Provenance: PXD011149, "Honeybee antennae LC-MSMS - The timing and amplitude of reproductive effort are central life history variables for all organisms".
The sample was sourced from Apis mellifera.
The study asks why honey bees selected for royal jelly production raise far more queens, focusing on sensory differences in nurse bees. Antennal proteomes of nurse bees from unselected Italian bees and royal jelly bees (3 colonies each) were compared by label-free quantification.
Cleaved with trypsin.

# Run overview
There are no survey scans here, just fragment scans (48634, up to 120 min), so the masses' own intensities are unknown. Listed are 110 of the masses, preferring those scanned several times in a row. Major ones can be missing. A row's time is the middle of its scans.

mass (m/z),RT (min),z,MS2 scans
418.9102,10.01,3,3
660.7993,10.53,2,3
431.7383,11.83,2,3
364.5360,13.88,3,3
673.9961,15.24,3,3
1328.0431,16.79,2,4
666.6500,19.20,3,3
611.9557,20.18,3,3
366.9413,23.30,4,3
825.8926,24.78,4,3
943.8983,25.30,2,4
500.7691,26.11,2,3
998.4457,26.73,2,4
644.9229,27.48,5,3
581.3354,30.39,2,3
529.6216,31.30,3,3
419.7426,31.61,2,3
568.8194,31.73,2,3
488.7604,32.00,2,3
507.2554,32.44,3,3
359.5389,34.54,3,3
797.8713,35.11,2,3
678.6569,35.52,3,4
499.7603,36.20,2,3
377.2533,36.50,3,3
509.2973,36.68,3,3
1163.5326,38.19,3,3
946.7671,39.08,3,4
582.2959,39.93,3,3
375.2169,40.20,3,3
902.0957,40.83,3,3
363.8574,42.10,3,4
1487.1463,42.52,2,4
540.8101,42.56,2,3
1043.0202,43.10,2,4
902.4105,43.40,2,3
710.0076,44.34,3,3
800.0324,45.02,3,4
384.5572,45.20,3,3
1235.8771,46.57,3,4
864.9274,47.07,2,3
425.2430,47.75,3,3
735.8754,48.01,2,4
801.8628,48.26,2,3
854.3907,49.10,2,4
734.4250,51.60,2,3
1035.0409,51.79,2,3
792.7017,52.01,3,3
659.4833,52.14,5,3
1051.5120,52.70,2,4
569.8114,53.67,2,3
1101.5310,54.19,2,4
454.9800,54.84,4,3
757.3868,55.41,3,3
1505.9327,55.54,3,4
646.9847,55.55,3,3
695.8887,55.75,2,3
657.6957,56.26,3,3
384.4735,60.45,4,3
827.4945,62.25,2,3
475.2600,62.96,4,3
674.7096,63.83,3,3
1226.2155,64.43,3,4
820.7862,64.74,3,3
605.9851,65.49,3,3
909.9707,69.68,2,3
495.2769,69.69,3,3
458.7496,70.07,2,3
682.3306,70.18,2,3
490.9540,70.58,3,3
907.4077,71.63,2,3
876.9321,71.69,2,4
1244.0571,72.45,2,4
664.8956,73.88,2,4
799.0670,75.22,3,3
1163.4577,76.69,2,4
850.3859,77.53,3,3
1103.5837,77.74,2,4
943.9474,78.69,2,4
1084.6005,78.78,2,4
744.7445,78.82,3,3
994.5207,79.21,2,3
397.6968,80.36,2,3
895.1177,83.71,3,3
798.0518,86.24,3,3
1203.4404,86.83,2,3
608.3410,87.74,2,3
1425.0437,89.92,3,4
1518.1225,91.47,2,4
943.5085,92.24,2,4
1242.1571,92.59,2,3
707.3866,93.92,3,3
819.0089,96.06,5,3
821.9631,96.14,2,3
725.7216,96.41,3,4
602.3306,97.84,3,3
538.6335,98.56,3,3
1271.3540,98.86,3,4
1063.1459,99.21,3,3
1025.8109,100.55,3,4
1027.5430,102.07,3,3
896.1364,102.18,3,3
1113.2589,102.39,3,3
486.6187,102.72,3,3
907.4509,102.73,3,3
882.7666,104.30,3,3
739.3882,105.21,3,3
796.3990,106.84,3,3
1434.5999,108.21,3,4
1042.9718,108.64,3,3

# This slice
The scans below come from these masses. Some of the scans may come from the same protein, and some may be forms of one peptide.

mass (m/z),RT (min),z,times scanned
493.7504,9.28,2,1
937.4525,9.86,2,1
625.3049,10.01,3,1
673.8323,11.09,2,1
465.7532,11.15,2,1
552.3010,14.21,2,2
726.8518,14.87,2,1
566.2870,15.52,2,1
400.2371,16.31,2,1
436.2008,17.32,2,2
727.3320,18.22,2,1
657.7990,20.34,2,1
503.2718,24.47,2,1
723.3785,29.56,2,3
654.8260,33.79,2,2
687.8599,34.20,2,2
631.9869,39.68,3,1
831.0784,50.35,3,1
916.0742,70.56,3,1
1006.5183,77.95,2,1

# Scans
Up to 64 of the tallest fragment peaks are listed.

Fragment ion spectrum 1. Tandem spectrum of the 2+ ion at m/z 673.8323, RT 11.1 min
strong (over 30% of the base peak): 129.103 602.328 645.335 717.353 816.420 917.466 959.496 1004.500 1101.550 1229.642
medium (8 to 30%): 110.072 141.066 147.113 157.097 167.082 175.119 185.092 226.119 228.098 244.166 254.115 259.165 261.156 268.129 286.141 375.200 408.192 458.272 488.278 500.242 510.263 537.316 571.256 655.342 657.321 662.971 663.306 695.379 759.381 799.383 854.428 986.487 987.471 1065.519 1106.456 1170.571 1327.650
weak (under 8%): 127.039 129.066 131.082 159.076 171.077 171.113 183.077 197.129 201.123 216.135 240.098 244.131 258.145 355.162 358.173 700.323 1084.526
Candidate sequences: {"ASSPSTVDNLNNK": "very high"}
Matched peaks:
* 129.10 = y1-H2O+
* 131.08 = a2+
* 141.07 = b2-H2O+
* 147.11 = y1+
* 157.10 = int(SP-CO)
* 159.08 = b2+
* 167.08 = int(SP-H2O)
* 185.09 = int(SP)
* 201.12 = int(TV)
* 228.10 = b3-H2O+
* 244.13 = y2-NH3+
* 261.16 = y2+
* 268.13 = int(PST-H2O)
* 286.14 = int(PST)
* 358.17 = y3-NH3+
* 375.20 = y3+
* 488.28 = y4+
* 602.33 = y5+
* 700.32 = y6-NH3+
* 717.35 = y6+
* 816.42 = y7+
* 917.47 = y8+
* 986.49 = y9-H2O+
* 987.47 = y9-NH3+
* 1004.50 = y9+
* 1084.53 = y10-NH3+
* 1101.55 = y10+
* 1170.57 = y11-H2O+

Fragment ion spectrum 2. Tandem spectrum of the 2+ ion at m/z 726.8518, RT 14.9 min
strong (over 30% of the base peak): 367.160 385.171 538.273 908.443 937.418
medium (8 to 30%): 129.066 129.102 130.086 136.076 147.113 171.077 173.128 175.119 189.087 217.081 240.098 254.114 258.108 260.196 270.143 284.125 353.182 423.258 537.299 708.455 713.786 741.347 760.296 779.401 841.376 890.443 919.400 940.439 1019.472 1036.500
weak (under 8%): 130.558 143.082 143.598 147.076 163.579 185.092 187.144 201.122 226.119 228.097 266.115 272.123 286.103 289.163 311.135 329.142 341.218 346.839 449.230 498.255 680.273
Candidate sequences: {"LSSEQENQNYIK": "very high"}
Matched peaks:
* 129.10 = y1-H2O+
* 130.09 = y1-NH3+
* 136.08 = Y immonium
* 147.11 = y1+
* 173.13 = a2+
* 201.12 = b2+
* 260.20 = y2+
* 270.14 = b3-H2O+
* 423.26 = y3+
* 537.30 = y4+
* 779.40 = y6+
* 908.44 = y7+
* 1019.47 = y8-NH3+
* 1036.50 = y8+

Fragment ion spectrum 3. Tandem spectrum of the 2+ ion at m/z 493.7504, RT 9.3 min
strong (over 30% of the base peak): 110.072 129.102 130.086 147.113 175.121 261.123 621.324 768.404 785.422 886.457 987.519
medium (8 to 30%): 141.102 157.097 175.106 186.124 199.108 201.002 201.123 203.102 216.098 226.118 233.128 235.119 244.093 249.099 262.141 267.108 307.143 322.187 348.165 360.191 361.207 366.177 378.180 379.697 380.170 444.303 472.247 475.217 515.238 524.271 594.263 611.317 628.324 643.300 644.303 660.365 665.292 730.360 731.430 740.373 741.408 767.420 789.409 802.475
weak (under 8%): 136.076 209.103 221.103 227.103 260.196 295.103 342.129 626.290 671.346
Candidate sequences: {"VEHPYVDK": "very high"}
Matched peaks:
* 110.07 = H immonium
* 129.10 = y1-H2O+
* 130.09 = y1-NH3+
* 136.08 = Y immonium
* 147.11 = y1+
* 201.12 = a2+
* 262.14 = y2+
* 348.17 = b3-H2O+
* 360.19 = int(PYV)
* 361.21 = y3+
* 366.18 = b3+
* 379.70 = y6++
* 475.22 = int(PYVD)
* 524.27 = y4+
* 621.32 = y5+
* 626.29 = b5+
* 740.37 = y6-H2O+

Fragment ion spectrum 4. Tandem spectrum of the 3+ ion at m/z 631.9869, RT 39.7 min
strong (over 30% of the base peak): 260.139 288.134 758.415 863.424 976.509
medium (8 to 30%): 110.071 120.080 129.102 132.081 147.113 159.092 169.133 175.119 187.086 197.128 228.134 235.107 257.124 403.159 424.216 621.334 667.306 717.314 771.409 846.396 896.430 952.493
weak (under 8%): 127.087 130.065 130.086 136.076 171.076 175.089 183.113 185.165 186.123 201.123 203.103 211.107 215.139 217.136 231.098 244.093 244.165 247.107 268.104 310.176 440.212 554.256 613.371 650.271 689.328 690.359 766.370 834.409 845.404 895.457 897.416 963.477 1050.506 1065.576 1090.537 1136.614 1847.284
Candidate sequences: no confident match

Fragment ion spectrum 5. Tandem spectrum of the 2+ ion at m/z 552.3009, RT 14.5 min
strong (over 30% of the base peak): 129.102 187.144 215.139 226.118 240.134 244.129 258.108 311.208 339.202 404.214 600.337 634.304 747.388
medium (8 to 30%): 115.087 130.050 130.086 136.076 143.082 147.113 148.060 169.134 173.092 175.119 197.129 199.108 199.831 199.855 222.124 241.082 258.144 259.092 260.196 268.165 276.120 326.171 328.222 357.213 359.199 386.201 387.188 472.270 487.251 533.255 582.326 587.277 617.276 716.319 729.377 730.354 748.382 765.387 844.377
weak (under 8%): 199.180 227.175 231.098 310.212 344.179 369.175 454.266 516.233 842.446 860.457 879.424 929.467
Candidate sequences: {"AATLLTEKQE": "very high"}
Matched peaks:
* 115.09 = a2+
* 130.05 = y1-H2O+
* 143.08 = b2+
* 148.06 = y1+
* 173.09 = int(AT)
* 187.14 = int(TL-CO)
* 197.13 = int(TL-H2O)
* 199.18 = int(LL-CO)
* 215.14 = int(TL)
* 226.12 = b3-H2O+
* 227.18 = int(LL)
* 231.10 = int(TE)
* 240.13 = int(EK-H2O)
* 244.13 = b3+
* 258.11 = y2-H2O+
* 258.14 = int(EK)
* 259.09 = y2-NH3+
* 276.12 = y2+
* 310.21 = int(TLL-H2O)
* 326.17 = int(LTE-H2O)
* 328.22 = int(TLL)
* 339.20 = b4-H2O+
* 344.18 = int(LTE)
* 357.21 = b4+
* 386.20 = y3-H2O+
* 387.19 = y3-NH3+
* 404.21 = y3+
* 487.25 = int(TEKQ)
* 516.23 = y4-NH3+
* 533.26 = y4+
* 617.28 = y5-NH3+
* 634.30 = y5+
* 729.38 = y6-H2O+
* 730.35 = y6-NH3+
* 747.39 = y6+

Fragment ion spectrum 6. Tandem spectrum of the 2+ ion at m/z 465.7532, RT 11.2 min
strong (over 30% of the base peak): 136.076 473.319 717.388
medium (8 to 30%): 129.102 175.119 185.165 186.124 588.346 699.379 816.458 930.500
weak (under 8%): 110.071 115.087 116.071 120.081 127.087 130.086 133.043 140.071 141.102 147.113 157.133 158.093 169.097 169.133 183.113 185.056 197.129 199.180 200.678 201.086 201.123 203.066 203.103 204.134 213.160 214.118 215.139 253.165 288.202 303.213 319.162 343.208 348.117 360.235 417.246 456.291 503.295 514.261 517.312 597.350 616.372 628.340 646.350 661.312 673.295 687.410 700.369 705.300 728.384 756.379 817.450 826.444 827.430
Candidate sequences: {"NVAEQTLR": "very high"}
Matched peaks:
* 158.09 = y1-NH3+
* 175.12 = y1+
* 186.12 = a2+
* 214.12 = b2+
* 288.20 = y2+
* 517.31 = y4+
* 628.34 = y5-H2O+
* 646.35 = y5+
* 699.38 = y6-H2O+
* 717.39 = y6+
* 816.46 = y7+
* 930.50 = parent+

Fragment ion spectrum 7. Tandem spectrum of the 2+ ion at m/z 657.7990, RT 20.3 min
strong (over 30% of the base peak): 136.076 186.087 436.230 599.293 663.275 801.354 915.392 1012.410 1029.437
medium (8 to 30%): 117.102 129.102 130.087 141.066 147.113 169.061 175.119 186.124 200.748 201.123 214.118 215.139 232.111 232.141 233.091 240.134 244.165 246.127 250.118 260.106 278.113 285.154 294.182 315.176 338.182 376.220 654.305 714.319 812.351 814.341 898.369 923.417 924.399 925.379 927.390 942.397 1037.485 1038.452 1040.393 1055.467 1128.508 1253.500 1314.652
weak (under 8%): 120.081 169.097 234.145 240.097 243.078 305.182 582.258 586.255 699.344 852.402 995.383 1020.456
Candidate sequences: {"VC[+57.0215]LQC[+57.0215]YDAASK": "high"}
Matched peaks:
* 129.10 = y1-H2O+
* 130.09 = y1-NH3+
* 136.08 = Y immonium
* 147.11 = y1+
* 232.11 = a2+
* 234.15 = y2+
* 246.13 = y5++
* 260.11 = b2+
* 305.18 = y3+
* 376.22 = y4+
* 654.31 = y6+
* 814.34 = y7+
* 925.38 = y8-NH3+
* 942.40 = y8+
* 1038.45 = y9-NH3+
Looks chimeric with: ANVNNSDYGFGR/2 at m/z 657.30, with y1+ 175.12, b2+ 186.09, y2+ 232.14, b3+ 285.15, y4+ 436.23, y5+ 599.29, y6+ 714.32, y7+ 801.35, y8+ 915.39, y9+ 1029.44, y10+ 1128.51

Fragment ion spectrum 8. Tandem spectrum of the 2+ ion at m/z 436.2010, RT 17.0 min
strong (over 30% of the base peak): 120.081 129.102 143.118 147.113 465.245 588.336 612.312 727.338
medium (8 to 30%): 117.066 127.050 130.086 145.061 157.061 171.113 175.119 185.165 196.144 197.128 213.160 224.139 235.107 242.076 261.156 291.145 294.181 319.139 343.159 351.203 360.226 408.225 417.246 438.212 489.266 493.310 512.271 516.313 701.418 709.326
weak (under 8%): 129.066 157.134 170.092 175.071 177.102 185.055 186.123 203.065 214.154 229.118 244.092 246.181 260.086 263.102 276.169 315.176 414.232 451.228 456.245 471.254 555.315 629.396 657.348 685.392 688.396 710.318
Candidate sequences: {"GSDFGGGFK": "very high"}
Matched peaks:
* 117.07 = a2+
* 120.08 = F immonium
* 127.05 = b2-H2O+
* 129.10 = y1-H2O+
* 130.09 = y1-NH3+
* 145.06 = b2+
* 147.11 = y1+
* 175.07 = int(SD-CO)
* 185.06 = int(SD-H2O)
* 203.07 = int(SD)
* 235.11 = int(DF-CO)
* 242.08 = b3-H2O+
* 260.09 = b3+
* 263.10 = int(DF)
* 276.17 = y2-H2O+
* 294.18 = y2+
* 319.14 = int(FGGG)
* 351.20 = y3+
* 408.23 = y4+
* 465.25 = y5+
* 612.31 = y6+
* 709.33 = y7-H2O+
* 710.32 = y7-NH3+
* 727.34 = y7+

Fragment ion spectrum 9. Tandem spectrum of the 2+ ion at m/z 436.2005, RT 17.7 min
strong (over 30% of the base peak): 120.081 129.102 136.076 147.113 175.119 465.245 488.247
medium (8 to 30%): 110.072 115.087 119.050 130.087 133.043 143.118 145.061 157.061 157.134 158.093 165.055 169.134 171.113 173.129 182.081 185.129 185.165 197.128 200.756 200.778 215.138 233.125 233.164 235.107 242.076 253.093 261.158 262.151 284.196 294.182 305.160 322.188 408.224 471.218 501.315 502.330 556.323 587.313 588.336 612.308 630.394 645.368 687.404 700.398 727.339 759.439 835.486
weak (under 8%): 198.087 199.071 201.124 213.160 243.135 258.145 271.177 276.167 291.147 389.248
The same precursor as scan 8. Shared peaks include scan 8's b2+, y1+, y2+, y4+, y5+, y6+ and y7+.
Candidate sequences: {"GSDFGGGFK": "very high"}
Matched peaks:
* 120.08 = F immonium
* 129.10 = y1-H2O+
* 130.09 = y1-NH3+
* 145.06 = b2+
* 147.11 = y1+
* 233.13 = y5++
* 242.08 = b3-H2O+
* 294.18 = y2+
* 408.22 = y4+
* 465.25 = y5+
* 612.31 = y6+
* 727.34 = y7+

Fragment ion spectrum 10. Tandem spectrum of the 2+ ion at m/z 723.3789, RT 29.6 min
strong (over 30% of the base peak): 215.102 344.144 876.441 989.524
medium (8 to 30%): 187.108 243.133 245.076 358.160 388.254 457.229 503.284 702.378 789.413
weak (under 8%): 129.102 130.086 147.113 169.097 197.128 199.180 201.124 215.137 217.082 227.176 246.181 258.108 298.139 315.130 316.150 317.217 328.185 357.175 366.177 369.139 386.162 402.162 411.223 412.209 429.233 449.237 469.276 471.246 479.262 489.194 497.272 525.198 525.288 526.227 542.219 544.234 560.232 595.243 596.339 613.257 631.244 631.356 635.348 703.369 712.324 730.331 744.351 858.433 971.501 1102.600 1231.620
Candidate sequences: {"VDELISSAQDAAVK": "very high"}
Matched peaks:
* 129.10 = y1-H2O+
* 130.09 = y1-NH3+
* 147.11 = y1+
* 187.11 = a2+
* 199.18 = int(LI-CO)
* 201.12 = int(IS)
* 215.10 = b2+
* 215.14 = int(EL-CO)
* 217.08 = int(DE-CO)
* 227.18 = int(LI)
* 243.13 = int(EL)
* 245.08 = int(DE)
* 246.18 = y2+
* 258.11 = int(DAA)
* 315.13 = int(AQD)
* 316.15 = a3+
* 317.22 = y3+
* 344.14 = b3+
* 357.18 = int(DAAV)
* 358.16 = int(DEL)
* 388.25 = y4+
* 402.16 = int(SAQD)
* 429.23 = a4+
* 457.23 = b4+
* 471.25 = int(DELI)
* 503.28 = y5+
* 702.38 = y7+
* 789.41 = y8+
* 858.43 = y9-H2O+
* 876.44 = y9+
* 989.52 = y10+
* 1102.60 = y11+

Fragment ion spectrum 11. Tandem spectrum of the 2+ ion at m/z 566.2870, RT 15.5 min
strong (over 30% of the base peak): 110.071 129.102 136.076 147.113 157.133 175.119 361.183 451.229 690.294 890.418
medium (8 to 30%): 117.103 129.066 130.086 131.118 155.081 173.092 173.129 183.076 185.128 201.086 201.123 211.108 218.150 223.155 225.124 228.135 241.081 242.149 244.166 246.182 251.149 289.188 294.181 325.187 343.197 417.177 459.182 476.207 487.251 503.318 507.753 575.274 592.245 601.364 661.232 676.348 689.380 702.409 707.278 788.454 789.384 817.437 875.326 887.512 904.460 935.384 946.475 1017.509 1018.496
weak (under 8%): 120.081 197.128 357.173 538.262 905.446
Candidate sequences: {"IQTVDVDGER": "very high"}
Matched peaks:
* 175.12 = y1+
* 225.12 = b2-NH3+
* 242.15 = b2+
* 325.19 = b3-H2O+
* 343.20 = b3+
* 361.18 = y3+
* 459.18 = y4-NH3+
* 476.21 = y4+
* 575.27 = y5+
* 690.29 = y6+
* 789.38 = y7+
* 890.42 = y8+
* 1018.50 = y9+
Looks chimeric with: LAEDTGGQLVK/2 at m/z 565.81, with y1+ 147.11, b2+ 185.13, y2+ 246.18, y6+ 601.36, y7+ 702.41, y8+ 817.44, y9+ 946.48

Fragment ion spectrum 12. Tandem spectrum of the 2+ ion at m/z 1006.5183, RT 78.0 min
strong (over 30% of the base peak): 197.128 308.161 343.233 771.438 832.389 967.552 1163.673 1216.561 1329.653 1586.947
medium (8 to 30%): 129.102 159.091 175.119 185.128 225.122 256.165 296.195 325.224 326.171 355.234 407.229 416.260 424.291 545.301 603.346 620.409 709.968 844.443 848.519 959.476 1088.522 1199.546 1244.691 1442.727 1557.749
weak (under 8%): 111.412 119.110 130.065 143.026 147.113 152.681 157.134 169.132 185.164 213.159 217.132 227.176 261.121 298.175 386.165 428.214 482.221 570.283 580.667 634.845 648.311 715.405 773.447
Candidate sequences: {"AIAAQDLLQEDEAVEGALR": "very high"}
Matched peaks:
* 157.13 = a2+
* 175.12 = y1+
* 185.13 = b2+
* 256.17 = b3+
* 355.23 = int(LLQ)
* 386.17 = int(AAQD)
* 416.26 = y4+
* 428.21 = int(AQDL)
* 545.30 = y5+
* 570.28 = b6+
* 715.41 = y7+
* 844.44 = y8+
* 959.48 = y9+
* 1088.52 = y10+
* 1199.55 = y11-NH3+
* 1216.56 = y11+
* 1329.65 = y12+
* 1442.73 = y13+
* 1557.75 = y14+

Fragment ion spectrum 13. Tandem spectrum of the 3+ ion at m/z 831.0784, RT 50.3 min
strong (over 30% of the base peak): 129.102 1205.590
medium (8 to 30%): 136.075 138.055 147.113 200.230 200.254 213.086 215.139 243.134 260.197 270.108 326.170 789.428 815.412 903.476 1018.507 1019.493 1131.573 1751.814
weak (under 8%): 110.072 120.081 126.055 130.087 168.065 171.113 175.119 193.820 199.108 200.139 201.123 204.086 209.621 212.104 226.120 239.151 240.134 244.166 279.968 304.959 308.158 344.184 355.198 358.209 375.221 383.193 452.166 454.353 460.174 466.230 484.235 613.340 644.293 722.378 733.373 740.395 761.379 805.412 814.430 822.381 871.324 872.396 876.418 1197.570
Candidate sequences: {"GAKPDGLTPDGTSYLDAAEKDEIK": "high"}
Matched peaks:
* 129.10 = y1-H2O+
* 130.09 = y1-NH3+
* 136.08 = Y immonium
* 147.11 = y1+
* 226.12 = b5-H2O++
* 239.15 = b3-H2O+
* 240.13 = b3-NH3+
* 260.20 = y2+
* 270.11 = int(PDG)
* 383.19 = int(PDGL)
* 722.38 = b8-H2O+
* 740.40 = b8+
* 761.38 = y14-H2O++
* 814.43 = y7-H2O+
* 815.41 = y7-NH3+
* 876.42 = y16++
* 903.48 = y8+
* 1018.51 = y9+
* 1131.57 = y10+
* 1197.57 = b13+
* 1751.81 = y16+

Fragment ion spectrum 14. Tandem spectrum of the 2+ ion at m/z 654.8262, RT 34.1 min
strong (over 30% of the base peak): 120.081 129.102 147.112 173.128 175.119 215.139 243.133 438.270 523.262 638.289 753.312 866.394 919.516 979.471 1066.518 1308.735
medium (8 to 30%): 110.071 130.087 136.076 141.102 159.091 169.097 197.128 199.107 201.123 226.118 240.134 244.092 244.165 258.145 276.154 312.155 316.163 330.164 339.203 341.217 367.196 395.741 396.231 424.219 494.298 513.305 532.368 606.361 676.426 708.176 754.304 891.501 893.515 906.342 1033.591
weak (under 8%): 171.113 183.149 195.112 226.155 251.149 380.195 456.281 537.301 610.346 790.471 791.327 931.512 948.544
Candidate sequences: {"LESLIDDGQYR": "very high"}
Matched peaks:
* 136.08 = Y immonium
* 175.12 = y1+
* 215.14 = a2+
* 243.13 = b2+
* 312.16 = b3-H2O+
* 330.16 = b3+
* 523.26 = y4+
* 638.29 = y5+
* 753.31 = y6+
* 866.39 = y7+
* 979.47 = y8+
* 1066.52 = y9+

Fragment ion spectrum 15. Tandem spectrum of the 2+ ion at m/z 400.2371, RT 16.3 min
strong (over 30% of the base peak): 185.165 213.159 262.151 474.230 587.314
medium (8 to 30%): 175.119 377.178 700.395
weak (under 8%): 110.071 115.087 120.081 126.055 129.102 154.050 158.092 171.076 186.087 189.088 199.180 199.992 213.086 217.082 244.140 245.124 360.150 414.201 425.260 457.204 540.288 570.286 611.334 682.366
Candidate sequences: {"VLLPDSR": "very high"}
Matched peaks:
* 158.09 = y1-NH3+
* 175.12 = y1+
* 185.17 = a2+
* 213.09 = int(PD)
* 213.16 = b2+
* 244.14 = y2-H2O+
* 245.12 = y2-NH3+
* 262.15 = y2+
* 360.15 = y3-NH3+
* 377.18 = y3+
* 457.20 = y4-NH3+
* 474.23 = y4+
* 570.29 = y5-NH3+
* 587.31 = y5+
* 700.40 = y6+

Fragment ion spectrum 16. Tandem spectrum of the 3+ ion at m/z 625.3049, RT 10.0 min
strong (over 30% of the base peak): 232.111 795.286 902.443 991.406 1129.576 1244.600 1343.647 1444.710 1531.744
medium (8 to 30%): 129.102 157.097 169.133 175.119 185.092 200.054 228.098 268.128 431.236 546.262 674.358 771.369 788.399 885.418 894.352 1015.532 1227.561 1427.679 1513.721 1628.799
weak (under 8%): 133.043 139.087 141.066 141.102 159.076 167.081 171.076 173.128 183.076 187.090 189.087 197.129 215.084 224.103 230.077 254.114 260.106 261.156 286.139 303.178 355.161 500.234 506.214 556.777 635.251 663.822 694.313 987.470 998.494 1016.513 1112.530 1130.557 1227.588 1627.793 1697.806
Relative to scan 1, this peptide measures about 527.24 Da heavier. Recurring here: that scan's b2+. Moved by the same mass: scan 1's y1+ to 674.36 (y5+ here), y2+ to 788.40 (y6+ here), y3+ to 902.44 (y7+ here), y4+ to 1015.53 (y8+ here), y5+ to 1129.58 (y9+ here).
Candidate sequences: {"ASSPSTVDNLNNKDQQR": "very high"}
Matched peaks:
* 141.07 = b2-H2O+
* 157.10 = int(SP-CO)
* 159.08 = b2+
* 167.08 = int(SP-H2O)
* 171.08 = int(ST-H2O)
* 175.12 = y1+
* 185.09 = int(SP)
* 189.09 = int(ST)
* 228.10 = b3-H2O+
* 230.08 = int(DN)
* 268.13 = int(PST-H2O)
* 286.14 = int(PST)
* 303.18 = y2+
* 431.24 = y3+
* 500.23 = int(PSTVD)
* 546.26 = y4+
* 556.78 = y9-NH3++
* 663.82 = y11-NH3++
* 674.36 = y5+
* 771.37 = y6-NH3+
* 788.40 = y6+
* 885.42 = y7-NH3+
* 902.44 = y7+
* 998.49 = y8-NH3+
* 1015.53 = y8+
* 1129.58 = y9+
* 1227.56 = y10-NH3+
* 1244.60 = y10+
* 1427.68 = y12-NH3+
* 1444.71 = y12+
* 1513.72 = y13-H2O+
* 1531.74 = y13+
* 1628.80 = y14+
* 1697.81 = y15-H2O+

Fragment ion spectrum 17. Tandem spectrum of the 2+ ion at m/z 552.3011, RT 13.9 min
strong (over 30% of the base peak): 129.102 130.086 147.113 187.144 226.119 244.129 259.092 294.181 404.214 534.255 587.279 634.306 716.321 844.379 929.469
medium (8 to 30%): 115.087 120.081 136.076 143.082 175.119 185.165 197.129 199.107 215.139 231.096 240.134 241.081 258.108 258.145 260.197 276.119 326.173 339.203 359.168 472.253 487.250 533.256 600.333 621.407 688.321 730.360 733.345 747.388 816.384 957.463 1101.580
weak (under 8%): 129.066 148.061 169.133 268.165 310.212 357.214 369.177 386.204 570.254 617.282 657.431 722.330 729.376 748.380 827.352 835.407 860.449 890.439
Same precursor as scan 5. Recurring here: that scan's b3+, b4+, y1+, y2+, y3+, y4+, y5+ and y6+.
Candidate sequences: {"AATLLTEKQE": "very high"}
Matched peaks:
* 115.09 = a2+
* 143.08 = b2+
* 148.06 = y1+
* 226.12 = b3-H2O+
* 244.13 = b3+
* 258.11 = y2-H2O+
* 259.09 = y2-NH3+
* 276.12 = y2+
* 339.20 = b4-H2O+
* 357.21 = b4+
* 386.20 = y3-H2O+
* 404.21 = y3+
* 487.25 = int(TEKQ)
* 533.26 = y4+
* 617.28 = y5-NH3+
* 634.31 = y5+
* 729.38 = y6-H2O+
* 730.36 = y6-NH3+
* 747.39 = y6+
Looks chimeric with: RSDLDEQLK/2 at m/z 552.29, with y1+ 147.11, y2+ 260.20, b3+ 359.17, b4+ 472.25, b5+ 587.28, b6+ 716.32, b7+ 844.38, b8+ 957.46

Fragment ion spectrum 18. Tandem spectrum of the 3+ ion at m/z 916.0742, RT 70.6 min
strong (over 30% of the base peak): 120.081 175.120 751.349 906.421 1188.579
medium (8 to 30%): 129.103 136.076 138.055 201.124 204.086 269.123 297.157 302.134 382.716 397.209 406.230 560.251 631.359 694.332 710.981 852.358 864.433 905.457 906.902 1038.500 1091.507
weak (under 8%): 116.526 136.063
Candidate sequences: unassigned

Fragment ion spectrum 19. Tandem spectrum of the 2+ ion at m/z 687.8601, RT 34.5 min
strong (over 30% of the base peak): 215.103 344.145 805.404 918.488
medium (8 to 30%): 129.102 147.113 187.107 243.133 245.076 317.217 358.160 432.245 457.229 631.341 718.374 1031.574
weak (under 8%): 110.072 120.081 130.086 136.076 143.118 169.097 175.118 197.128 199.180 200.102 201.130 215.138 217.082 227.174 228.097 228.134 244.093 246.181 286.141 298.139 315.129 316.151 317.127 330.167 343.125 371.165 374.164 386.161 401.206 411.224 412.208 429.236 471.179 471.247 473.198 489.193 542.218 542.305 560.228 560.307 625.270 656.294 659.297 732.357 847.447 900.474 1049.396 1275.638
Candidate sequences: {"VDELISSAQDAVK": "very high"}
Matched peaks:
* 129.10 = y1-H2O+
* 130.09 = y1-NH3+
* 147.11 = y1+
* 187.11 = a2+
* 199.18 = int(LI-CO)
* 200.10 = int(AQ)
* 215.10 = b2+
* 215.14 = int(EL-CO)
* 217.08 = int(DE-CO)
* 227.17 = int(LI)
* 243.13 = int(EL)
* 244.09 = int(QD)
* 245.08 = int(DE)
* 246.18 = y2+
* 286.14 = int(DAV)
* 315.13 = int(AQD)
* 316.15 = a3+
* 317.22 = y3+
* 344.15 = b3+
* 358.16 = int(DEL)
* 374.16 = int(SSAQ)
* 429.24 = a4+
* 432.25 = y4+
* 457.23 = b4+
* 471.25 = int(DELI)
* 560.31 = y5+
* 631.34 = y6+
* 718.37 = y7+
* 805.40 = y8+
* 900.47 = y9-H2O+
* 918.49 = y9+
* 1031.57 = y10+
* 1275.64 = y12+

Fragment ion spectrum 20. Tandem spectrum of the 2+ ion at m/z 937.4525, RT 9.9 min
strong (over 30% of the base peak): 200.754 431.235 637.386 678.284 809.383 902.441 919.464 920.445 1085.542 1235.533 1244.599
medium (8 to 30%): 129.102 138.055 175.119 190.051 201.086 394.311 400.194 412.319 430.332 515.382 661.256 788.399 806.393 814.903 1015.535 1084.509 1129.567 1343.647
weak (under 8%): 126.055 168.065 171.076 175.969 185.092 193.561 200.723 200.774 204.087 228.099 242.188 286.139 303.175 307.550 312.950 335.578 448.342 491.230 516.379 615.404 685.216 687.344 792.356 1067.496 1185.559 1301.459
Same neutral mass as scan 16, at another charge and at about the same time. Recurring here: scan 16's y1+, y2+, y3+, y6+, y7+, y8+, y9+ and y10+.
Candidate sequences: {"ASSPSTVDNLNNKDQQR": "very high"}
Matched peaks:
* 175.12 = y1+
* 228.10 = b3-H2O+
* 286.14 = int(PST)
* 303.18 = y2+
* 431.24 = y3+
* 788.40 = y6+
* 806.39 = y14-NH3++
* 814.90 = y14++
* 902.44 = y7+
* 1015.54 = y8+
* 1129.57 = y9+
* 1244.60 = y10+
* 1343.65 = y11+

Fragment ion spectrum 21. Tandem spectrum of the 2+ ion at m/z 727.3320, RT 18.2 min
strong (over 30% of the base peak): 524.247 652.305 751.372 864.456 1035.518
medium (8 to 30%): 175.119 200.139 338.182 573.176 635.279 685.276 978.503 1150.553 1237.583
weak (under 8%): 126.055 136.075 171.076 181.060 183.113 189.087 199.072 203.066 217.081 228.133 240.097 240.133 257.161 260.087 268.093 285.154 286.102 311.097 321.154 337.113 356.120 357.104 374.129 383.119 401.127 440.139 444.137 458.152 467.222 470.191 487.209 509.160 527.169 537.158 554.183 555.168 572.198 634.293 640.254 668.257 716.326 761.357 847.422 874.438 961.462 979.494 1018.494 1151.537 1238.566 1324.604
Candidate sequences: {"ESSDGNIVQGEYR": "very high"}
Matched peaks:
* 136.08 = Y immonium
* 175.12 = y1+
* 189.09 = a2+
* 199.07 = b2-H2O+
* 200.14 = int(NI-CO)
* 203.07 = int(SD)
* 217.08 = b2+
* 228.13 = int(NI)
* 260.09 = int(SDG)
* 285.15 = int(GNI)
* 286.10 = b3-H2O+
* 321.15 = y2-NH3+
* 338.18 = y2+
* 374.13 = int(SDGN)
* 401.13 = b4-H2O+
* 458.15 = b5-H2O+
* 467.22 = y3+
* 524.25 = y4+
* 572.20 = b6-H2O+
* 573.18 = b6-NH3+
* 634.29 = y5-H2O+
* 635.28 = y5-NH3+
* 652.31 = y5+
* 685.28 = b7-H2O+
* 751.37 = y6+
* 847.42 = y7-NH3+
* 864.46 = y7+
* 978.50 = y8+
* 1018.49 = y9-NH3+
* 1035.52 = y9+
* 1150.55 = y10+
* 1237.58 = y11+
* 1324.60 = y12+

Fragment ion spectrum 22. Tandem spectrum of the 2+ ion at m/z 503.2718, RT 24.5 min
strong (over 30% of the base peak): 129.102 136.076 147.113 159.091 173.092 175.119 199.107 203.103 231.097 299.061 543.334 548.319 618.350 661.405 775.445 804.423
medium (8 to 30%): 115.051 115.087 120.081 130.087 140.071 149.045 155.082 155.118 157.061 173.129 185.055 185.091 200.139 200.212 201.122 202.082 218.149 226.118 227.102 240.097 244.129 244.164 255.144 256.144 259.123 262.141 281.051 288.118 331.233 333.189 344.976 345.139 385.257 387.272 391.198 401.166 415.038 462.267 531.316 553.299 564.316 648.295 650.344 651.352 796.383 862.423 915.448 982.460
Candidate sequences: {"TENIYIPR": "very high"}
Matched peaks:
* 136.08 = Y immonium
* 175.12 = y1+
* 203.10 = a2+
* 231.10 = b2+
* 255.14 = y2-NH3+
* 345.14 = b3+
* 385.26 = y3+
* 391.20 = int(NIY)
* 548.32 = y4+
* 661.41 = y5+
* 775.45 = y6+

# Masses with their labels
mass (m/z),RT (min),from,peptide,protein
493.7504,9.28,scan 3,VEHPYVDK,"Cob(I)yrinic acid a,c-diamide adenosyltransferase, mitochondrial (A0A7M7TG02)"
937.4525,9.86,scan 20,ASSPSTVDNLNNKDQQR,Pleckstrin homology domain-containing family F member 2 (A0A7M7MTN6)
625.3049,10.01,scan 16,ASSPSTVDNLNNKDQQR,Pleckstrin homology domain-containing family F member 2 (A0A7M7MTN6)
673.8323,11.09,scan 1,ASSPSTVDNLNNK,Pleckstrin homology domain-containing family F member 2 (A0A7M7MTN6)
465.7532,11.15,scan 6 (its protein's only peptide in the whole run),NVAEQTLR,Huntingtin-interacting protein K (A0A7M7MV19) (rests on one peptide)
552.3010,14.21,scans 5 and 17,AATLLTEKQE,Receptor expression-enhancing protein (A0A7M7TFR1)
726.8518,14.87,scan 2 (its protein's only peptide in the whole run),LSSEQENQNYIK,Protein OSCP1 (A0A7M7G8B1) (rests on one peptide)
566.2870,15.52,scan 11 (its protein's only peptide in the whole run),IQTVDVDGER,Ras-related protein Rab-35 (A0A7M7GBD8) (rests on one peptide)
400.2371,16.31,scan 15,VLLPDSR,Pro-resilin-like (A0A7M7LM82)
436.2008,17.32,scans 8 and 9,GSDFGGGFK,Pro-resilin-like (A0A7M7LM82)
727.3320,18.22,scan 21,ESSDGNIVQGEYR,Pro-resilin-like (A0A7M7LM82)
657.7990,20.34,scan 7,VC[+57.0215]LQC[+57.0215]YDAASK,Pleckstrin homology domain-containing family F member 2 (A0A7M7MTN6)
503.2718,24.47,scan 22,TENIYIPR,"Cob(I)yrinic acid a,c-diamide adenosyltransferase, mitochondrial (A0A7M7TG02)"
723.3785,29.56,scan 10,VDELISSAQDAAVK,Receptor expression-enhancing protein (A0A7M7TFR1)
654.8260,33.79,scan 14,LESLIDDGQYR,Pleckstrin homology domain-containing family F member 2 (A0A7M7MTN6)
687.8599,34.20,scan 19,VDELISSAQDAVK,a variant or close relative of Receptor expression-enhancing protein (A0A7M7TFR1)
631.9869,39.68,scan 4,unassigned,-
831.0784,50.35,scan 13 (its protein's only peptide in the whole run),GAKPDGLTPDGTSYLDAAEKDEIK,Myotrophin (A0A7M7RAC1) (rests on one peptide)
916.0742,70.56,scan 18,unassigned,-
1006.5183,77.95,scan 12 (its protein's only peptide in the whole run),AIAAQDLLQEDEAVEGALR,AP complex subunit sigma (A0A7M7L0U0) (rests on one peptide)

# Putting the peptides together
- Scans 1, 7, 14, 16 and 20: 4 peptides of Pleckstrin homology domain-containing family F member 2 (LOC551633, A0A7M7MTN6). These scans cover residues 101-111, 218-228 and 231-247 of its 282 residues.
- Scans 3 and 22: 2 peptides of Cob(I)yrinic acid a,c-diamide adenosyltransferase, mitochondrial (552180, A0A7M7TG02). These scans cover residues 88-95 and 210-217 of its 226 residues.
- Scans 5, 10, 17 and 19: 3 peptides of Receptor expression-enhancing protein (551678, A0A7M7TFR1) or of its close relatives.
- Scans 8, 9, 15 and 21: 3 peptides of Pro-resilin-like (102654371, A0A7M7LM82). These scans cover residues 118-126 and 201-220 of its 299 residues.